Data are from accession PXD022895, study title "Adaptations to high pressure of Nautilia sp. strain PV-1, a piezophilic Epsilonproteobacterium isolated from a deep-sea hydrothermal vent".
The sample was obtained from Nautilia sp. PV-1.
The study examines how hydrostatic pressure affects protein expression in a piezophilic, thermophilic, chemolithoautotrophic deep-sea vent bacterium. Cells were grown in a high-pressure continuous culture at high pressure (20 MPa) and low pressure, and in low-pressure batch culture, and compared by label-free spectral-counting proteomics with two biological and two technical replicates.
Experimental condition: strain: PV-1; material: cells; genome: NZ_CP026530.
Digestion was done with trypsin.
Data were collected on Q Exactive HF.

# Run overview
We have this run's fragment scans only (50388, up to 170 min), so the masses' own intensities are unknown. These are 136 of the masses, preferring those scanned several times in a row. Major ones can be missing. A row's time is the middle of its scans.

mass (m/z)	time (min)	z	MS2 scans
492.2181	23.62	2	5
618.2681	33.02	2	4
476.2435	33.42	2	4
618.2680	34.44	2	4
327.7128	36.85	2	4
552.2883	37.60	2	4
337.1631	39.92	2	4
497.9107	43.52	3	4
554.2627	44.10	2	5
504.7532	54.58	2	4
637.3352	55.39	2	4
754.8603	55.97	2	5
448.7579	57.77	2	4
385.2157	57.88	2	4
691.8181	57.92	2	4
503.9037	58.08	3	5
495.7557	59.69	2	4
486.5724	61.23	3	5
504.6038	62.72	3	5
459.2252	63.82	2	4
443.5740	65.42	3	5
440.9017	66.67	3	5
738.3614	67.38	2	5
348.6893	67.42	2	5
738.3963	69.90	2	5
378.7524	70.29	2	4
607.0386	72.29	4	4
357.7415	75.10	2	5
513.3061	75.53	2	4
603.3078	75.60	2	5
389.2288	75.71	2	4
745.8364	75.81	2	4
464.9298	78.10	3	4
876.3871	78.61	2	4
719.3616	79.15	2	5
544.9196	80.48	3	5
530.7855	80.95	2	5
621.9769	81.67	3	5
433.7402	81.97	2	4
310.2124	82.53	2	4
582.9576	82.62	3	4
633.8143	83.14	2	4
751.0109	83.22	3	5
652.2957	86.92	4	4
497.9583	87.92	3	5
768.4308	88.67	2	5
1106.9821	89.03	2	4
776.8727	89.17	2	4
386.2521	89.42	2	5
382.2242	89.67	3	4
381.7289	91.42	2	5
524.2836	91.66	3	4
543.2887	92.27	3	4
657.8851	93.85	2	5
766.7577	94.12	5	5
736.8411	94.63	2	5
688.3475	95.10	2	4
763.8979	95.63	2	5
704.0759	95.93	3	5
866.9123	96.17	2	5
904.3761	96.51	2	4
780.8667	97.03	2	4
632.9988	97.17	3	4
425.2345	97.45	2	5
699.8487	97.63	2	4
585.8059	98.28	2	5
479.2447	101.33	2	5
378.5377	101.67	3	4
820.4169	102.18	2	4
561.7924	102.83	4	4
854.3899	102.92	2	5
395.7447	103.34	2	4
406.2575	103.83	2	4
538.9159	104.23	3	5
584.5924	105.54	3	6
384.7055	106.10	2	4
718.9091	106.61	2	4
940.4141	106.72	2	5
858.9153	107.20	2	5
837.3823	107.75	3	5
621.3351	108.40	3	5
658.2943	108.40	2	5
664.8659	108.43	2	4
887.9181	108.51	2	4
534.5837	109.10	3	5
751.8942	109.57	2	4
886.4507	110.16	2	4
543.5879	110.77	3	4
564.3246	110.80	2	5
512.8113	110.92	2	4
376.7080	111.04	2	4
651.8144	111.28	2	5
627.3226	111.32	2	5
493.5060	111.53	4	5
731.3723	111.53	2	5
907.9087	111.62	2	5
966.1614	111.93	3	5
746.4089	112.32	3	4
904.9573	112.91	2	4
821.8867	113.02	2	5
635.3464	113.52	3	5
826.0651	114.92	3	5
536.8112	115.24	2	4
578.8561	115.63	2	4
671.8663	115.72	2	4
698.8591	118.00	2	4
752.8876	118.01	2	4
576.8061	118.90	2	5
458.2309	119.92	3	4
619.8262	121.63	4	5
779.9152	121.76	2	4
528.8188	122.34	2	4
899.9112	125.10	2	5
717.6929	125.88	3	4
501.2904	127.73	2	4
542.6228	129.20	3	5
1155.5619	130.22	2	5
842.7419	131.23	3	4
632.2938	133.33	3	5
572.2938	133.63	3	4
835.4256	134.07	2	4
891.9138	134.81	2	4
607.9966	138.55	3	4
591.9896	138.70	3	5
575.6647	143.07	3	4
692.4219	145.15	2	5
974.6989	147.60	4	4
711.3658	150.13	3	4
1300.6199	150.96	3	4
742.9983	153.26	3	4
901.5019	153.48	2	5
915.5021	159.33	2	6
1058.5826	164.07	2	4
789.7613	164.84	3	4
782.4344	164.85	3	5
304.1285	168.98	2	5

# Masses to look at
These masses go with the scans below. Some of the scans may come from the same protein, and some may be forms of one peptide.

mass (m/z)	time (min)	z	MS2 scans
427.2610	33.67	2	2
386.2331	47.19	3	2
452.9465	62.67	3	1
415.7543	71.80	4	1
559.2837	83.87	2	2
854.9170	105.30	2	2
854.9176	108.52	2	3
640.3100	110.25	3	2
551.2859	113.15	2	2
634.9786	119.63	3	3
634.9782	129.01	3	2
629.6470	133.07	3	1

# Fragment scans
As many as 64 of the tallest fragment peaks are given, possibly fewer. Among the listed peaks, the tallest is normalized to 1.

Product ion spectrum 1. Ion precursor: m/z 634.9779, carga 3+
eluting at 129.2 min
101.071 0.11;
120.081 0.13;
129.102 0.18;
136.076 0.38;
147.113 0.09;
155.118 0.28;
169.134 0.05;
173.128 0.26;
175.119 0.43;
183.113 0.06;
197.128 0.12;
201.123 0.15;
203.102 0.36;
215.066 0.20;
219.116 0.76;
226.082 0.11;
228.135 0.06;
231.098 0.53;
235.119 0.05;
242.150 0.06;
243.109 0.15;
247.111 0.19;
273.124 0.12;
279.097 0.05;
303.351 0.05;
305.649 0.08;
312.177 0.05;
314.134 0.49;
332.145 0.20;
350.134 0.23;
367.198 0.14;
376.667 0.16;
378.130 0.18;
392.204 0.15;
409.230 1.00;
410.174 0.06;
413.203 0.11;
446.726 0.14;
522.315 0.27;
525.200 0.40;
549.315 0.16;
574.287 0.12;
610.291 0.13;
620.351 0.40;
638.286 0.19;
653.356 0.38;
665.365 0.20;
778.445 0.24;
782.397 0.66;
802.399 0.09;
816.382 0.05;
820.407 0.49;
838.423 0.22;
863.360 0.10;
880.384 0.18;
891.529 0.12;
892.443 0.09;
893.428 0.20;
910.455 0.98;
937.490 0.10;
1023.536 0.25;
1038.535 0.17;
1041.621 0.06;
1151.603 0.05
Annotated peaks: {"y1": 175.119, "y2": 312.177, "y3": 409.230, "y4": 522.315, "y5": 653.356, "y6": 782.397, "y7": 910.455, "y8": 1023.536, "y9": 1151.603, "b2": 247.111, "b3": 410.174, "b4": 525.200, "b5": 638.286, "b7": 880.384, "y3-NH3": 392.204, "y7-H2O": 892.443, "y7-NH3": 893.428, "y7-H2O^2+": 446.726, "b2-CH4SO": 183.113, "b5-CH4SO": 574.287, "b7-CH4SO": 816.382, "b7-NH3": 863.360, "a2": 219.116, "a5": 610.291, "internal IN": 228.135, "internal PH": 235.119, "internal QI": 242.150, "internal NQ": 243.109, "internal YD": 279.097, "immonium Q": 101.071, "immonium Y": 136.076}
Interpretation: M(+15.99)VYDINQIQEMLPHR
Assignment confidence: near certain, 99%
Other contenders: none
Source protein: 3-hydroxyacyl-[acyl-carrier-protein] dehydratase FabZ (fabZ, B9L771, Nautilia profundicola)

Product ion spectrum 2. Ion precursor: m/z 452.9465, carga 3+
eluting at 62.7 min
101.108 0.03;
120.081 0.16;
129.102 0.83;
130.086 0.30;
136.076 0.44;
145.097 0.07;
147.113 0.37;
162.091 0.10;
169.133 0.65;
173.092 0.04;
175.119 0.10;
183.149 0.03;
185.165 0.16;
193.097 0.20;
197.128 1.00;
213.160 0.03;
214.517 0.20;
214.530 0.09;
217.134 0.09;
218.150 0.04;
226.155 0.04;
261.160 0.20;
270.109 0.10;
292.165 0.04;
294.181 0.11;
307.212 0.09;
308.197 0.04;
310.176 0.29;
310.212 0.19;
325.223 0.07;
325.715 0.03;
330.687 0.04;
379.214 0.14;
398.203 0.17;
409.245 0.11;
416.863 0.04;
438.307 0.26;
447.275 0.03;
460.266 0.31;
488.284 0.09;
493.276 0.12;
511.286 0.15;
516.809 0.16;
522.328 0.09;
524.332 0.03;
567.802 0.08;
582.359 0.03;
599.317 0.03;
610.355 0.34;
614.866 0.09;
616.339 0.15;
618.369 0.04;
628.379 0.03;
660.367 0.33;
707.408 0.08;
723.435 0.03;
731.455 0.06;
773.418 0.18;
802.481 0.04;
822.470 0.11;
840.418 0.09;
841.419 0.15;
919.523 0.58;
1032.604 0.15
Annotated peaks: {"y1": 147.113, "y2": 310.176, "y3": 409.245, "y4": 522.328, "y5^2+": 325.715, "y7": 822.470, "y8": 919.523, "y8^2+": 460.266, "y9": 1032.604, "y9^2+": 516.809, "y11^2+": 614.866, "b2": 226.155, "b3": 325.223, "b4": 438.307, "b7": 707.408, "b10^2+": 524.332, "y1-H2O": 129.102, "y1-NH3": 130.086, "y2-H2O": 292.165, "b3-H2O": 307.212, "b3-NH3": 308.197, "a1": 101.108, "precursor-NH3^3+": 447.275, "internal PGD": 270.109, "internal PVL": 310.212, "internal PGDK": 398.203, "internal PGDKL": 511.286, "internal PGDKLV": 610.355, "immonium Y": 136.076}
Interpretation: KPVLPGDKLVYK
Assignment confidence: near certain, 99%
Other contenders: none
Source protein: 3-hydroxyacyl-[acyl-carrier-protein] dehydratase FabZ (fabZ, B9L771, Nautilia profundicola)

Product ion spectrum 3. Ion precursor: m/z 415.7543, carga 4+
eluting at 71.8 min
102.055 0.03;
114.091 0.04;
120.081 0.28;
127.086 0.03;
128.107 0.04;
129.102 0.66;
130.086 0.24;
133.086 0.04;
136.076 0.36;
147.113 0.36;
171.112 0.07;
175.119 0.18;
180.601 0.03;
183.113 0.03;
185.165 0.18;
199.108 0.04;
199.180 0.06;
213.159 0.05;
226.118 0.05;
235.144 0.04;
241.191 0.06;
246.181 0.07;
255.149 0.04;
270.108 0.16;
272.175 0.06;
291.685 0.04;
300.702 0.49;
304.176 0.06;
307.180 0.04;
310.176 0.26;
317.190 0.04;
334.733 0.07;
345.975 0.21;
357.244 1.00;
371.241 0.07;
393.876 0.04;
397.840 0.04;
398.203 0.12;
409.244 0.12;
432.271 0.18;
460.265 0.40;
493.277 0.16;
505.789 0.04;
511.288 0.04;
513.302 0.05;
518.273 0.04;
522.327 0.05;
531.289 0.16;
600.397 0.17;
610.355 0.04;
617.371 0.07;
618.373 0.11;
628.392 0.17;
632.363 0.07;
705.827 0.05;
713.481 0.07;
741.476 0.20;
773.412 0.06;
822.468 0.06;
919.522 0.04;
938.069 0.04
Against scan 2, this peptide measures about 303.17 Da heavier. The peaks in common include scan 2's y1, y2, y3, y4, y7, y8 and y8^2+. Moved by the same mass: that scan's b3 to 628.392 (b5 here), b4 to 741.476 (b6 here).
Annotated peaks: {"y1": 147.113, "y2": 310.176, "y3": 409.244, "y4": 522.327, "y7": 822.468, "y8": 919.522, "y8^2+": 460.265, "y8^3+": 307.180, "b2": 304.176, "b3": 432.271, "b5": 628.392, "b6": 741.476, "b6^2+": 371.241, "b9^2+": 505.789, "y1-H2O": 129.102, "y1-NH3": 130.086, "b11-H2O^2+": 617.371, "a5": 600.397, "a6": 713.481, "internal PGD": 270.108, "internal PGDK": 398.203, "internal PGDKL": 511.288, "internal PGDKLV": 610.355, "immonium F": 120.081, "immonium Y": 136.076}
Interpretation: FRKPVLPGDKLVYK
Assignment confidence: near certain, 99%
Other contenders: none
Source protein: 3-hydroxyacyl-[acyl-carrier-protein] dehydratase FabZ (fabZ, B9L771, Nautilia profundicola)

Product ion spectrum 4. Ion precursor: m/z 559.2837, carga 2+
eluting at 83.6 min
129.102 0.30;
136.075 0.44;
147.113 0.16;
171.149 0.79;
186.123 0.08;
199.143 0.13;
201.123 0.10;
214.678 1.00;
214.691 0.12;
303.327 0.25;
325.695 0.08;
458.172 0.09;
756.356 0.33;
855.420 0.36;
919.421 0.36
Annotated peaks: {"y1": 147.113, "y6": 756.356, "y7": 919.421, "b2": 199.143, "y1-H2O": 129.102, "y7-CH4SO": 855.420, "a2": 171.149, "internal SI": 201.123, "internal YFM(+15.99)": 458.172, "immonium Y": 136.075}
Interpretation: VVYFM(+15.99)SIDK
Assignment confidence: very likely, 90%
Other contenders: none
Source protein: 3-hydroxyacyl-[acyl-carrier-protein] dehydratase FabZ (fabZ, B9L771, Nautilia profundicola)

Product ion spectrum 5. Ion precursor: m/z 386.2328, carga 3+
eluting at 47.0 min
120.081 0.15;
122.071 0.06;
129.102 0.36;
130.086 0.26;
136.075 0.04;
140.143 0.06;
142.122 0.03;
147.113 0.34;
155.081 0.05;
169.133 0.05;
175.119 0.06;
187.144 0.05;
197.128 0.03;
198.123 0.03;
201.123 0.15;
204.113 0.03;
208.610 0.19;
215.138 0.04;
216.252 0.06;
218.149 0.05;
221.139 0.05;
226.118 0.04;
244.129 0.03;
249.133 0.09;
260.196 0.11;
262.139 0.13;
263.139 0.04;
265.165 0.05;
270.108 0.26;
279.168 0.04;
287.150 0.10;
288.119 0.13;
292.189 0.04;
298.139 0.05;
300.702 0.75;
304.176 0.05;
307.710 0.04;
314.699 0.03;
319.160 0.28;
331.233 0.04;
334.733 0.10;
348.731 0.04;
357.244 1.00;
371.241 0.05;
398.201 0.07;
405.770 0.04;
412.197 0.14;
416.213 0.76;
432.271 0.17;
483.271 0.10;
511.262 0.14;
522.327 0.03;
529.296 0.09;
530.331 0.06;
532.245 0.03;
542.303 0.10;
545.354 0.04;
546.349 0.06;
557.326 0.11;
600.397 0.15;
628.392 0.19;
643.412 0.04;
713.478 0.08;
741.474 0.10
Compared with scan 3, this peptide measures about 503.31 Da lighter. Recurring here: scan 3's b2, b3, b5, b6, b6^2+ and y1. Shifted by that mass, divided by the ion's charge: that scan's y7 to 319.160 (y3 here), y8 to 416.213 (y4 here), y8^2+ to 208.610 (y4^2+ here).
Annotated peaks: {"y1": 147.113, "y2": 262.139, "y3": 319.160, "y4": 416.213, "y4^2+": 208.610, "y5": 529.296, "b2": 304.176, "b3": 432.271, "b4^2+": 265.165, "b5": 628.392, "b5^2+": 314.699, "b6": 741.474, "b6^2+": 371.241, "y1-H2O": 129.102, "y1-NH3": 130.086, "y2-H2O": 244.129, "y4-H2O": 398.201, "b2-NH3": 287.150, "a5": 600.397, "a6": 713.478, "internal PGD": 270.108, "immonium F": 120.081}
Interpretation: FRKPVLPGDK
Assignment confidence: near certain, 99%
Other contenders: none
Source protein: 3-hydroxyacyl-[acyl-carrier-protein] dehydratase FabZ (fabZ, B9L771, Nautilia profundicola)

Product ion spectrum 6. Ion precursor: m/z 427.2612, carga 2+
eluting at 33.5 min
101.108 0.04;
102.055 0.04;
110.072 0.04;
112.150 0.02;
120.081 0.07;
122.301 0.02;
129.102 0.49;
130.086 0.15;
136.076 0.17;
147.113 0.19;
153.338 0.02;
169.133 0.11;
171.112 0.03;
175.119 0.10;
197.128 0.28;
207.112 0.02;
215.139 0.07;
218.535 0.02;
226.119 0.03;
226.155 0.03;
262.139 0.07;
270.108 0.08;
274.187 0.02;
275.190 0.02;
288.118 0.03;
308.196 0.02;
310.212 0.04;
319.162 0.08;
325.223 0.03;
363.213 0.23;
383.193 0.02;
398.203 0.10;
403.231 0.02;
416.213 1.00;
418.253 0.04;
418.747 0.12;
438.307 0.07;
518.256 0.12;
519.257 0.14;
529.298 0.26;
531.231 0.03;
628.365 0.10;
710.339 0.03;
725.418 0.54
Compared with scan 5, this peptide measures about 303.17 Da lighter. Shared peaks include scan 5's y1, y2, y3, y4 and y5. Shifted by that mass: scan 5's b5 to 325.223 (b3 here), b6 to 438.307 (b4 here).
Annotated peaks: {"y1": 147.113, "y2": 262.139, "y3": 319.162, "y4": 416.213, "y5": 529.298, "y6": 628.365, "y7": 725.418, "y7^2+": 363.213, "b2": 226.155, "b3": 325.223, "b4": 438.307, "y1-H2O": 129.102, "y1-NH3": 130.086, "y4-H2O": 398.203, "b3-NH3": 308.196, "a1": 101.108, "precursor-H2O^2+": 418.253, "precursor-NH3^2+": 418.747, "internal PV-CO": 169.133, "internal PV": 197.128, "internal PGD": 270.108, "internal PVL": 310.212, "internal LPGD": 383.193}
Interpretation: KPVLPGDK
Assignment confidence: near certain, 99%
Other contenders: none
Source protein: 3-hydroxyacyl-[acyl-carrier-protein] dehydratase FabZ (fabZ, B9L771, Nautilia profundicola)

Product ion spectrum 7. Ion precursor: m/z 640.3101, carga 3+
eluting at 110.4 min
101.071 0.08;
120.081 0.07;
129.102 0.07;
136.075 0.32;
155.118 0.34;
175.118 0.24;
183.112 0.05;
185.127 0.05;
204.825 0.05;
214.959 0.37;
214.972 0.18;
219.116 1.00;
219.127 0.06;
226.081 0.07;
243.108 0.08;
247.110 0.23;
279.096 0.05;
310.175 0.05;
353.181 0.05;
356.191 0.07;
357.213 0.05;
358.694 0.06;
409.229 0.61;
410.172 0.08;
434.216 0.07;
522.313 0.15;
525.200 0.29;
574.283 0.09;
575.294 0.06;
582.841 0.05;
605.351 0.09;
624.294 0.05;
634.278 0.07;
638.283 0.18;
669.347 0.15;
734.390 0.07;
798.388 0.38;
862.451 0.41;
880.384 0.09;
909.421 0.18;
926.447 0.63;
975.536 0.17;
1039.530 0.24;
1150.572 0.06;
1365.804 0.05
Against scan 1, the neutral mass is about 16.00 Da heavier. The peaks in common include scan 1's b2, b3, b4, b5, b7, y1, y3 and y4. Moved by the same mass: that scan's y5 to 669.347, y6 to 798.388, y7 to 926.447, y8 to 1039.530.
Annotated peaks: {"y1": 175.118, "y3": 409.229, "y4": 522.313, "y5": 669.347, "y6": 798.388, "y7": 926.447, "y8": 1039.530, "b2": 247.110, "b3": 410.172, "b4": 525.200, "b5": 638.283, "b7": 880.384, "y5-CH4SO": 605.351, "y6-CH4SO": 734.390, "y7-CH4SO": 862.451, "y7-NH3": 909.421, "y8-CH4SO": 975.536, "y9-NH3": 1150.572, "y9-H2O^2+": 575.294, "b2-CH4SO": 183.112, "b5-CH4SO": 574.283, "a2": 219.116, "internal NQ": 243.108, "internal YD": 279.096, "internal INQ": 356.191, "immonium Q": 101.071, "immonium Y": 136.075}
Interpretation: M(+15.99)VYDINQIQEM(+15.99)LPHR
Assignment confidence: near certain, 99%
Other contenders: none
Source protein: 3-hydroxyacyl-[acyl-carrier-protein] dehydratase FabZ (fabZ, B9L771, Nautilia profundicola)

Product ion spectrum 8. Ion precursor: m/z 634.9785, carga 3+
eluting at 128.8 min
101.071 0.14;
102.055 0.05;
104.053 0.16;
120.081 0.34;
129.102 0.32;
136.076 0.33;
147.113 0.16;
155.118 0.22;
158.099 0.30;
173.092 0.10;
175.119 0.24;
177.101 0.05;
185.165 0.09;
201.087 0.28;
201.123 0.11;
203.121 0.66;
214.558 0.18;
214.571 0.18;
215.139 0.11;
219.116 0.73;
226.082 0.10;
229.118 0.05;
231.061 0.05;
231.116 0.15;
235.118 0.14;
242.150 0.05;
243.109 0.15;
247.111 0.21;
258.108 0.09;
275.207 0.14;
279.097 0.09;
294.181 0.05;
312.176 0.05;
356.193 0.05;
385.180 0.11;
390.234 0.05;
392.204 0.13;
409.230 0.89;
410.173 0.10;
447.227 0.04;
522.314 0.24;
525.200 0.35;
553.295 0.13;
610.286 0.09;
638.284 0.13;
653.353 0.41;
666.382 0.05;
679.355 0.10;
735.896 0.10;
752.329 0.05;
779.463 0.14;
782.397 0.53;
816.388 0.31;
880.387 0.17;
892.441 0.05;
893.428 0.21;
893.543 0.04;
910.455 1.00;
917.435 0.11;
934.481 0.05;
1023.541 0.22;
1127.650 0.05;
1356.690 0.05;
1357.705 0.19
Same precursor as scan 1 and at about the same time. Shared peaks include scan 1's y1, y2, y3, y4, y5, y6, y7 and y8.
Annotated peaks: {"y1": 175.119, "y2": 312.176, "y3": 409.230, "y4": 522.314, "y5": 653.353, "y6": 782.397, "y7": 910.455, "y8": 1023.541, "b2": 247.111, "b3": 410.173, "b4": 525.200, "b5": 638.284, "b6": 752.329, "b7": 880.387, "y3-NH3": 392.204, "y7-H2O": 892.441, "y7-NH3": 893.428, "b7-CH4SO": 816.388, "a2": 219.116, "a5": 610.286, "internal DI-CO": 201.123, "internal DI": 229.118, "internal PH": 235.118, "internal QI": 242.150, "internal NQ": 243.109, "internal QE": 258.108, "internal YD": 279.097, "internal INQ": 356.193, "immonium Q": 101.071, "immonium E": 102.055, "immonium M": 104.053, "immonium Y": 136.076}
Interpretation: M(+15.99)VYDINQIQEMLPHR
Assignment confidence: near certain, 99%
Other contenders: none
Source protein: 3-hydroxyacyl-[acyl-carrier-protein] dehydratase FabZ (fabZ, B9L771, Nautilia profundicola)

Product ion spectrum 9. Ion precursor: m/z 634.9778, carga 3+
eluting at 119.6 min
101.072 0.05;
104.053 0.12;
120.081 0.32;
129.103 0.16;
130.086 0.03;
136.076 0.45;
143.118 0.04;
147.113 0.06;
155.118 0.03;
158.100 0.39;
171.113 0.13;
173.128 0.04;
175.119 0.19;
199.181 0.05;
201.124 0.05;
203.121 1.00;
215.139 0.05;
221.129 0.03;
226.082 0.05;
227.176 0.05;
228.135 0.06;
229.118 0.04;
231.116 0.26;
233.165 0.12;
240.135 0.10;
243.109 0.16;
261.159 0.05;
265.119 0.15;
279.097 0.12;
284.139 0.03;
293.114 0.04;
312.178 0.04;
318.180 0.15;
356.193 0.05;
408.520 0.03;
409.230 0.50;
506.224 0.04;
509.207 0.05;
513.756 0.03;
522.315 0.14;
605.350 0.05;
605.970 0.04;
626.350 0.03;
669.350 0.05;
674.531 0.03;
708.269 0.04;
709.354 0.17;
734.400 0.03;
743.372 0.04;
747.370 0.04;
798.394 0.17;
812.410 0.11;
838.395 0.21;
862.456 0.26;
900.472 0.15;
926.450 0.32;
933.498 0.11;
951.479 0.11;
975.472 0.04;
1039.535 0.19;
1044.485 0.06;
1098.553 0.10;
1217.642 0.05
Same precursor as scan 1, but 10 min earlier. A modification may sit on another residue here, which would move the fragments between the two sites. Shared peaks include that scan's y1, y2, y3 and y4.
Annotated peaks: {"y1": 175.119, "y2": 312.178, "y3": 409.230, "y4": 522.315, "y5": 669.350, "y6": 798.394, "y7": 926.450, "y8": 1039.535, "b2": 231.116, "b4": 509.207, "y5-CH4SO": 605.350, "y6-CH4SO": 734.400, "y7-CH4SO": 862.456, "y10-CH4SO": 1217.642, "a2": 203.121, "internal DI-CO": 201.124, "internal IN": 228.135, "internal DI": 229.118, "internal NQ": 243.109, "internal YD": 279.097, "internal INQ": 356.193, "internal YDIN": 506.224, "immonium Q": 101.072, "immonium M": 104.053, "immonium Y": 136.076}
Interpretation: MVYDINQIQEM(+15.99)LPHR
Assignment confidence: near certain, 99%
Other contenders: none
Source protein: 3-hydroxyacyl-[acyl-carrier-protein] dehydratase FabZ (fabZ, B9L771, Nautilia profundicola)

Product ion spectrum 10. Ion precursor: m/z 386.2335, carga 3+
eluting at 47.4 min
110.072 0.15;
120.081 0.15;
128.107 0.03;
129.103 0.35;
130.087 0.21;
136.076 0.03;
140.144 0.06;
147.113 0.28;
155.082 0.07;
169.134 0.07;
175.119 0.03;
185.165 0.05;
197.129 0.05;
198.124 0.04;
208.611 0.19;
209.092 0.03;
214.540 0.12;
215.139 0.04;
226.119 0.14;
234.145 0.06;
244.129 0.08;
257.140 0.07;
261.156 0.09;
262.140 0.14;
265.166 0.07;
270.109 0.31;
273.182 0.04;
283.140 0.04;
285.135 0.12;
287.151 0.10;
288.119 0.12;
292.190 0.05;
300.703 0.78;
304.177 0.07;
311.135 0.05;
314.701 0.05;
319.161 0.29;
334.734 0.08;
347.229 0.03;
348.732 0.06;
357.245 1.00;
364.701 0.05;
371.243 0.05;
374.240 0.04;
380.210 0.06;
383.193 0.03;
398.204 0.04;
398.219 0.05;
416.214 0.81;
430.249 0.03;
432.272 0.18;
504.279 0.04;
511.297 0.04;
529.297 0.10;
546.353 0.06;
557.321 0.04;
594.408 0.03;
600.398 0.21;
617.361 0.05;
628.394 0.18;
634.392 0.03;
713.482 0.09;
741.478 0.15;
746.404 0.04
Same precursor as scan 5 and at about the same time. Recurring here: scan 5's b6, b6^2+, y1, y2, y3, y4, y4^2+ and y5.
Annotated peaks: {"y1": 147.113, "y2": 262.140, "y3": 319.161, "y4": 416.214, "y4^2+": 208.611, "y5": 529.297, "b2": 304.177, "b3": 432.272, "b4^2+": 265.166, "b5": 628.394, "b5^2+": 314.701, "b6": 741.478, "b6^2+": 371.243, "y1-H2O": 129.103, "y1-NH3": 130.087, "y2-H2O": 244.129, "y4-H2O": 398.204, "b2-NH3": 287.151, "a5": 600.398, "a6": 713.482, "internal PGD": 270.109, "internal LPGD": 383.193, "immonium F": 120.081}
Interpretation: FRKPVLPGDK
Assignment confidence: near certain, 99%
Other contenders: none
Source protein: 3-hydroxyacyl-[acyl-carrier-protein] dehydratase FabZ (fabZ, B9L771, Nautilia profundicola)

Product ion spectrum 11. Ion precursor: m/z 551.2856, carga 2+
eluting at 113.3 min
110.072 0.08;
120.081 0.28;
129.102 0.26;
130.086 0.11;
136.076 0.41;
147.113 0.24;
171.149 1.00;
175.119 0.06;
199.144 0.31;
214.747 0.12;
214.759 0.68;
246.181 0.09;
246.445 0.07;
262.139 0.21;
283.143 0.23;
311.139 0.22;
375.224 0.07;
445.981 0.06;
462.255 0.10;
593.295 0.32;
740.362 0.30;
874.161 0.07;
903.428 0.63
Against scan 4, the neutral mass is about 16.00 Da lighter. Recurring here: that scan's b2 and y1. Shifted by that mass: scan 4's y6 to 740.362, y7 to 903.428.
Annotated peaks: {"y1": 147.113, "y2": 262.139, "y3": 375.224, "y4": 462.255, "y5": 593.295, "y6": 740.362, "y7": 903.428, "b2": 199.144, "y1-H2O": 129.102, "y1-NH3": 130.086, "a2": 171.149, "internal YF-CO": 283.143, "internal YF": 311.139, "immonium F": 120.081, "immonium Y": 136.076}
Interpretation: VVYFMSIDK
Assignment confidence: near certain, 99%
Other contenders: none
Source protein: 3-hydroxyacyl-[acyl-carrier-protein] dehydratase FabZ (fabZ, B9L771, Nautilia profundicola)

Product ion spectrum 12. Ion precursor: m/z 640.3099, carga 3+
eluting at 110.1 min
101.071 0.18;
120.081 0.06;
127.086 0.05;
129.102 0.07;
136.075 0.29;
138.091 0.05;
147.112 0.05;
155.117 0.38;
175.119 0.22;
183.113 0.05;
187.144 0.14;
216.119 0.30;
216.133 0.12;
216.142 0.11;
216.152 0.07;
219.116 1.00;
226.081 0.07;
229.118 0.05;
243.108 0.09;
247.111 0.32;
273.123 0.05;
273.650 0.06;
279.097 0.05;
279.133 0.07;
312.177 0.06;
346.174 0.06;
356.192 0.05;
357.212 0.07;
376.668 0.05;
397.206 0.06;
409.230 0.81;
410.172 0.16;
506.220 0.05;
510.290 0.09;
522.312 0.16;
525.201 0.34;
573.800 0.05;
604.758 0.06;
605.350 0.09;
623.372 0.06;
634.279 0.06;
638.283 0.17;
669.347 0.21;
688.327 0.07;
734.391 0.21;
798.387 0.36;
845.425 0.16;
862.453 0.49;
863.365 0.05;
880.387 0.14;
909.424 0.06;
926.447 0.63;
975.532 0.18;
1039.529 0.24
The same precursor as scan 7 and at about the same time. Shared peaks include that scan's b7, y1, y3, y4, y5, y6, y7 and y8.
Annotated peaks: {"y1": 175.119, "y2": 312.177, "y3": 409.230, "y4": 522.312, "y5": 669.347, "y6": 798.387, "y7": 926.447, "y8": 1039.529, "b2": 247.111, "b3": 410.172, "b4": 525.201, "b5": 638.283, "b7": 880.387, "y5-CH4SO": 605.350, "y6-CH4SO": 734.391, "y7-CH4SO": 862.453, "y7-NH3": 909.424, "y8-CH4SO": 975.532, "b2-CH4SO": 183.113, "b3-CH4SO": 346.174, "b6-CH4SO": 688.327, "b7-NH3": 863.365, "a2": 219.116, "internal DI": 229.118, "internal NQ": 243.108, "internal YD": 279.097, "internal INQ": 356.192, "internal YDIN": 506.220, "immonium Q": 101.071, "immonium Y": 136.075}
Interpretation: M(+15.99)VYDINQIQEM(+15.99)LPHR
Assignment confidence: near certain, 99%
Other contenders: none
Source protein: 3-hydroxyacyl-[acyl-carrier-protein] dehydratase FabZ (fabZ, B9L771, Nautilia profundicola)

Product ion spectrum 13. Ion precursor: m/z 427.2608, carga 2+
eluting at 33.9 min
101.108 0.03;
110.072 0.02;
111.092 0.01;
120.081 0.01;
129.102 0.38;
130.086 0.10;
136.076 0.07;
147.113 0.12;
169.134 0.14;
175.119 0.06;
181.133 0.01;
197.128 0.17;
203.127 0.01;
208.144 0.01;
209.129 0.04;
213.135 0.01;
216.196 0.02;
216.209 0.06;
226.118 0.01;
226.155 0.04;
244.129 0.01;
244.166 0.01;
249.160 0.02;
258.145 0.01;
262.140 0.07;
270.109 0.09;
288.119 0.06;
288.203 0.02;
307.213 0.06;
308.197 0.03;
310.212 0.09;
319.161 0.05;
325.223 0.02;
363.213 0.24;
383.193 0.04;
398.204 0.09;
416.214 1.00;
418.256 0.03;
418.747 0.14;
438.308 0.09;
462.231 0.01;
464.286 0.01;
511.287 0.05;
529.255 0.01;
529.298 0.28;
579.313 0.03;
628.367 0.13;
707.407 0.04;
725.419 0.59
Same precursor as scan 6 and at about the same time. The peaks in common include that scan's y1, y2, y3, y4, y5, y6, y7 and y7^2+.
Annotated peaks: {"y1": 147.113, "y2": 262.140, "y3": 319.161, "y4": 416.214, "y5": 529.298, "y6": 628.367, "y7": 725.419, "y7^2+": 363.213, "b2": 226.155, "b3": 325.223, "b4": 438.308, "b7": 707.407, "y1-H2O": 129.102, "y1-NH3": 130.086, "y2-H2O": 244.129, "y4-H2O": 398.204, "y5-H2O": 511.287, "b2-H2O": 208.144, "b2-NH3": 209.129, "b3-H2O": 307.213, "b3-NH3": 308.197, "a1": 101.108, "precursor-H2O^2+": 418.256, "precursor-NH3^2+": 418.747, "internal PV-CO": 169.134, "internal PV": 197.128, "internal PGD": 270.109, "internal PVL": 310.212, "internal LPGD": 383.193, "internal PVLPG": 464.286, "internal PVLPGD": 579.313}
Interpretation: KPVLPGDK
Assignment confidence: near certain, 99%
Other contenders: none
Source protein: 3-hydroxyacyl-[acyl-carrier-protein] dehydratase FabZ (fabZ, B9L771, Nautilia profundicola)

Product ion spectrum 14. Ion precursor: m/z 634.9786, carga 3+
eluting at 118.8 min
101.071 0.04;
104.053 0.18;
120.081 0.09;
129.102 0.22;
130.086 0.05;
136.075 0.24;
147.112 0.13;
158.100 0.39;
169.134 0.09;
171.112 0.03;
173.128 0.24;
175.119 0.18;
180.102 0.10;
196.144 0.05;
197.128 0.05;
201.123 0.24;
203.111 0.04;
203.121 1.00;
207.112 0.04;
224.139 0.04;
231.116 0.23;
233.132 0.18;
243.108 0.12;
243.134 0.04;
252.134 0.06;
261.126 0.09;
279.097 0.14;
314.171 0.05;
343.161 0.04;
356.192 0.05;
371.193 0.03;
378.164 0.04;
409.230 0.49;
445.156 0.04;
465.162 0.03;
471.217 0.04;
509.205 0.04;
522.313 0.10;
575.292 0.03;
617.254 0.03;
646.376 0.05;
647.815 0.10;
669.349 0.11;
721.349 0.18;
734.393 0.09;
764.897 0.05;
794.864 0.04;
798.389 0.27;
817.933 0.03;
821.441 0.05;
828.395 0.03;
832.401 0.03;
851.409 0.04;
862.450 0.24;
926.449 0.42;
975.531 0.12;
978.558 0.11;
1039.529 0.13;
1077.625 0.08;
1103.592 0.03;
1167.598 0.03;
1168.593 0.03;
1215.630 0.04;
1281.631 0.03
Same precursor as scan 8, but 10 min earlier. A modification may sit on another residue here, which would move the fragments between the two sites. Shared peaks include that scan's y1, y3 and y4.
Annotated peaks: {"y1": 175.119, "y3": 409.230, "y4": 522.313, "y5": 669.349, "y6": 798.389, "y7": 926.449, "y8": 1039.529, "y9": 1167.598, "y10": 1281.631, "b2": 231.116, "b4": 509.205, "y6-CH4SO": 734.393, "y7-CH4SO": 862.450, "y8-CH4SO": 975.531, "y9-CH4SO": 1103.592, "y9-H2O^2+": 575.292, "y13-NH3^2+": 828.395, "a2": 203.121, "internal M(+15.99)L-CO": 233.132, "internal NQ": 243.108, "internal M(+15.99)L": 261.126, "internal YD": 279.097, "internal DIN": 343.161, "internal INQ": 356.192, "internal IQE": 371.193, "internal VYD": 378.164, "internal DINQ": 471.217, "immonium Q": 101.071, "immonium M": 104.053, "immonium Y": 136.075, "y9 iso1": 1168.593}
Interpretation: MVYDINQIQEM(+15.99)LPHR
Assignment confidence: near certain, 99%
Other contenders: none
Source protein: 3-hydroxyacyl-[acyl-carrier-protein] dehydratase FabZ (fabZ, B9L771, Nautilia profundicola)

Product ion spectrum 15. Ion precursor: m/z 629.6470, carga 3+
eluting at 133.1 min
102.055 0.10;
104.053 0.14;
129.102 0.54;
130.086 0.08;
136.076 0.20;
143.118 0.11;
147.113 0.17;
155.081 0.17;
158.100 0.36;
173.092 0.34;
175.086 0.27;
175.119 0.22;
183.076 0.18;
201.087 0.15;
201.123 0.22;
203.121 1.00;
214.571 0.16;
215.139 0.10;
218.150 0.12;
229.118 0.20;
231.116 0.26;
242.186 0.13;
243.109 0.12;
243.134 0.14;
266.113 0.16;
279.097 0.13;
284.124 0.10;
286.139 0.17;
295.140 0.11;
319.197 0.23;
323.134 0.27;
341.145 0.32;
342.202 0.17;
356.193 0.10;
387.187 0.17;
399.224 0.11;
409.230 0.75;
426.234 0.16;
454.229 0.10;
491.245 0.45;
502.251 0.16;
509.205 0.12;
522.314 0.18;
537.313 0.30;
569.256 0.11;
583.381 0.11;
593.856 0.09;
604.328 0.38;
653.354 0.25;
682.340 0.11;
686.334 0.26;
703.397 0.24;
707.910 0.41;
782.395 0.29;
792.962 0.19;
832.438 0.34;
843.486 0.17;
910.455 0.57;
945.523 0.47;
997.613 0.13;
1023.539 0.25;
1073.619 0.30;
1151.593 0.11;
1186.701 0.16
Against scan 9, the neutral mass is about 15.99 Da lighter. The peaks in common include scan 9's b2, b4, y1, y3 and y4. Moved by the same mass: that scan's y5 to 653.354, y6 to 782.395, y7 to 910.455, y8 to 1023.539.
Annotated peaks: {"y1": 175.119, "y3": 409.230, "y4": 522.314, "y5": 653.354, "y6": 782.395, "y7": 910.455, "y8": 1023.539, "y9": 1151.593, "b2": 231.116, "b4": 509.205, "a2": 203.121, "internal INQ": 356.193, "immonium E": 102.055, "immonium M": 104.053, "immonium Y": 136.076}
Interpretation: MVYDINQIQEMLPHR
Assignment confidence: near certain, 99%
Other contenders: none
Source protein: 3-hydroxyacyl-[acyl-carrier-protein] dehydratase FabZ (fabZ, B9L771, Nautilia profundicola)
Likely co-fragmented peptide: EATGIDIIKLEVIGDTAK (3+), giving y1 147.113, b2 201.087, y2 218.150, y3 319.197, y5 491.245, y6 604.328, y7 703.397, y8 832.438, y9 945.523, y10 1073.619, y11 1186.701

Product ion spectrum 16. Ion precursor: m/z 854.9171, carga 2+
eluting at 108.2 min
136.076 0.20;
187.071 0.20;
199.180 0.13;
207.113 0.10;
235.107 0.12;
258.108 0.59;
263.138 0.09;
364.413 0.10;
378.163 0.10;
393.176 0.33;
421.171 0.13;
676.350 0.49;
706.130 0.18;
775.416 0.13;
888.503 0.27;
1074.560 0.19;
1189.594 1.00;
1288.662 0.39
Annotated peaks: {"y6": 676.350, "y7": 775.416, "y8": 888.503, "y10": 1074.560, "y11": 1189.594, "y12": 1288.662, "b2": 187.071, "b3": 258.108, "b4": 421.171, "a4": 393.176, "internal AY-CO": 207.113, "internal AY": 235.107, "internal YV": 263.138, "internal YVD": 378.163, "immonium Y": 136.076}
Interpretation: GEAYVDGELVSEAELK
Assignment confidence: near certain, 99%
Other contenders: none
Source protein: 3-hydroxyacyl-[acyl-carrier-protein] dehydratase FabZ (fabZ, B9L771, Nautilia profundicola)

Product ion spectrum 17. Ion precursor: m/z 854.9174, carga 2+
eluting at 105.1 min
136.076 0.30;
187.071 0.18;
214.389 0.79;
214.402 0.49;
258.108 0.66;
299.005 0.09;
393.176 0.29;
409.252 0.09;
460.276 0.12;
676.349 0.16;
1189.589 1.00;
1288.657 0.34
Same precursor as scan 16, but 3 min earlier. Recurring here: that scan's b2, b3, y6, y11 and y12.
Annotated peaks: {"y4": 460.276, "y6": 676.349, "y11": 1189.589, "y12": 1288.657, "b2": 187.071, "b3": 258.108, "immonium Y": 136.076}
Interpretation: GEAYVDGELVSEAELK
Assignment confidence: very likely, 90%
Other contenders: none
Source protein: 3-hydroxyacyl-[acyl-carrier-protein] dehydratase FabZ (fabZ, B9L771, Nautilia profundicola)

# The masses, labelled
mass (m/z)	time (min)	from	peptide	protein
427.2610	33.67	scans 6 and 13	KPVLPGDK	fabZ
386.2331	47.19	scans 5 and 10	FRKPVLPGDK	fabZ
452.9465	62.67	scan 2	KPVLPGDKLVYK	fabZ
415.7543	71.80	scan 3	FRKPVLPGDKLVYK	fabZ
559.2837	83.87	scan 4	VVYFM(+15.99)SIDK	fabZ
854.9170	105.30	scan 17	GEAYVDGELVSEAELK	fabZ
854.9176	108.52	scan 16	GEAYVDGELVSEAELK	fabZ
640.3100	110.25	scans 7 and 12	M(+15.99)VYDINQIQEM(+15.99)LPHR	fabZ
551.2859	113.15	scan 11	VVYFMSIDK	fabZ
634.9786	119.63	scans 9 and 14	MVYDINQIQEM(+15.99)LPHR	fabZ
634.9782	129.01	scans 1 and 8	M(+15.99)VYDINQIQEMLPHR	fabZ
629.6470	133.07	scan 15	MVYDINQIQEMLPHR	fabZ

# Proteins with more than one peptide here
- Scans 1, 2, 3, 4, 5, 6, 7, 8, 9, 10, 11, 12, 13, 14, 15, 16 and 17: 7 peptides of 3-hydroxyacyl-[acyl-carrier-protein] dehydratase FabZ (fabZ, B9L771, Nautilia profundicola). These scans cover residues 1-15, 86-94, 97-110 and 125-140 of its 146 residues.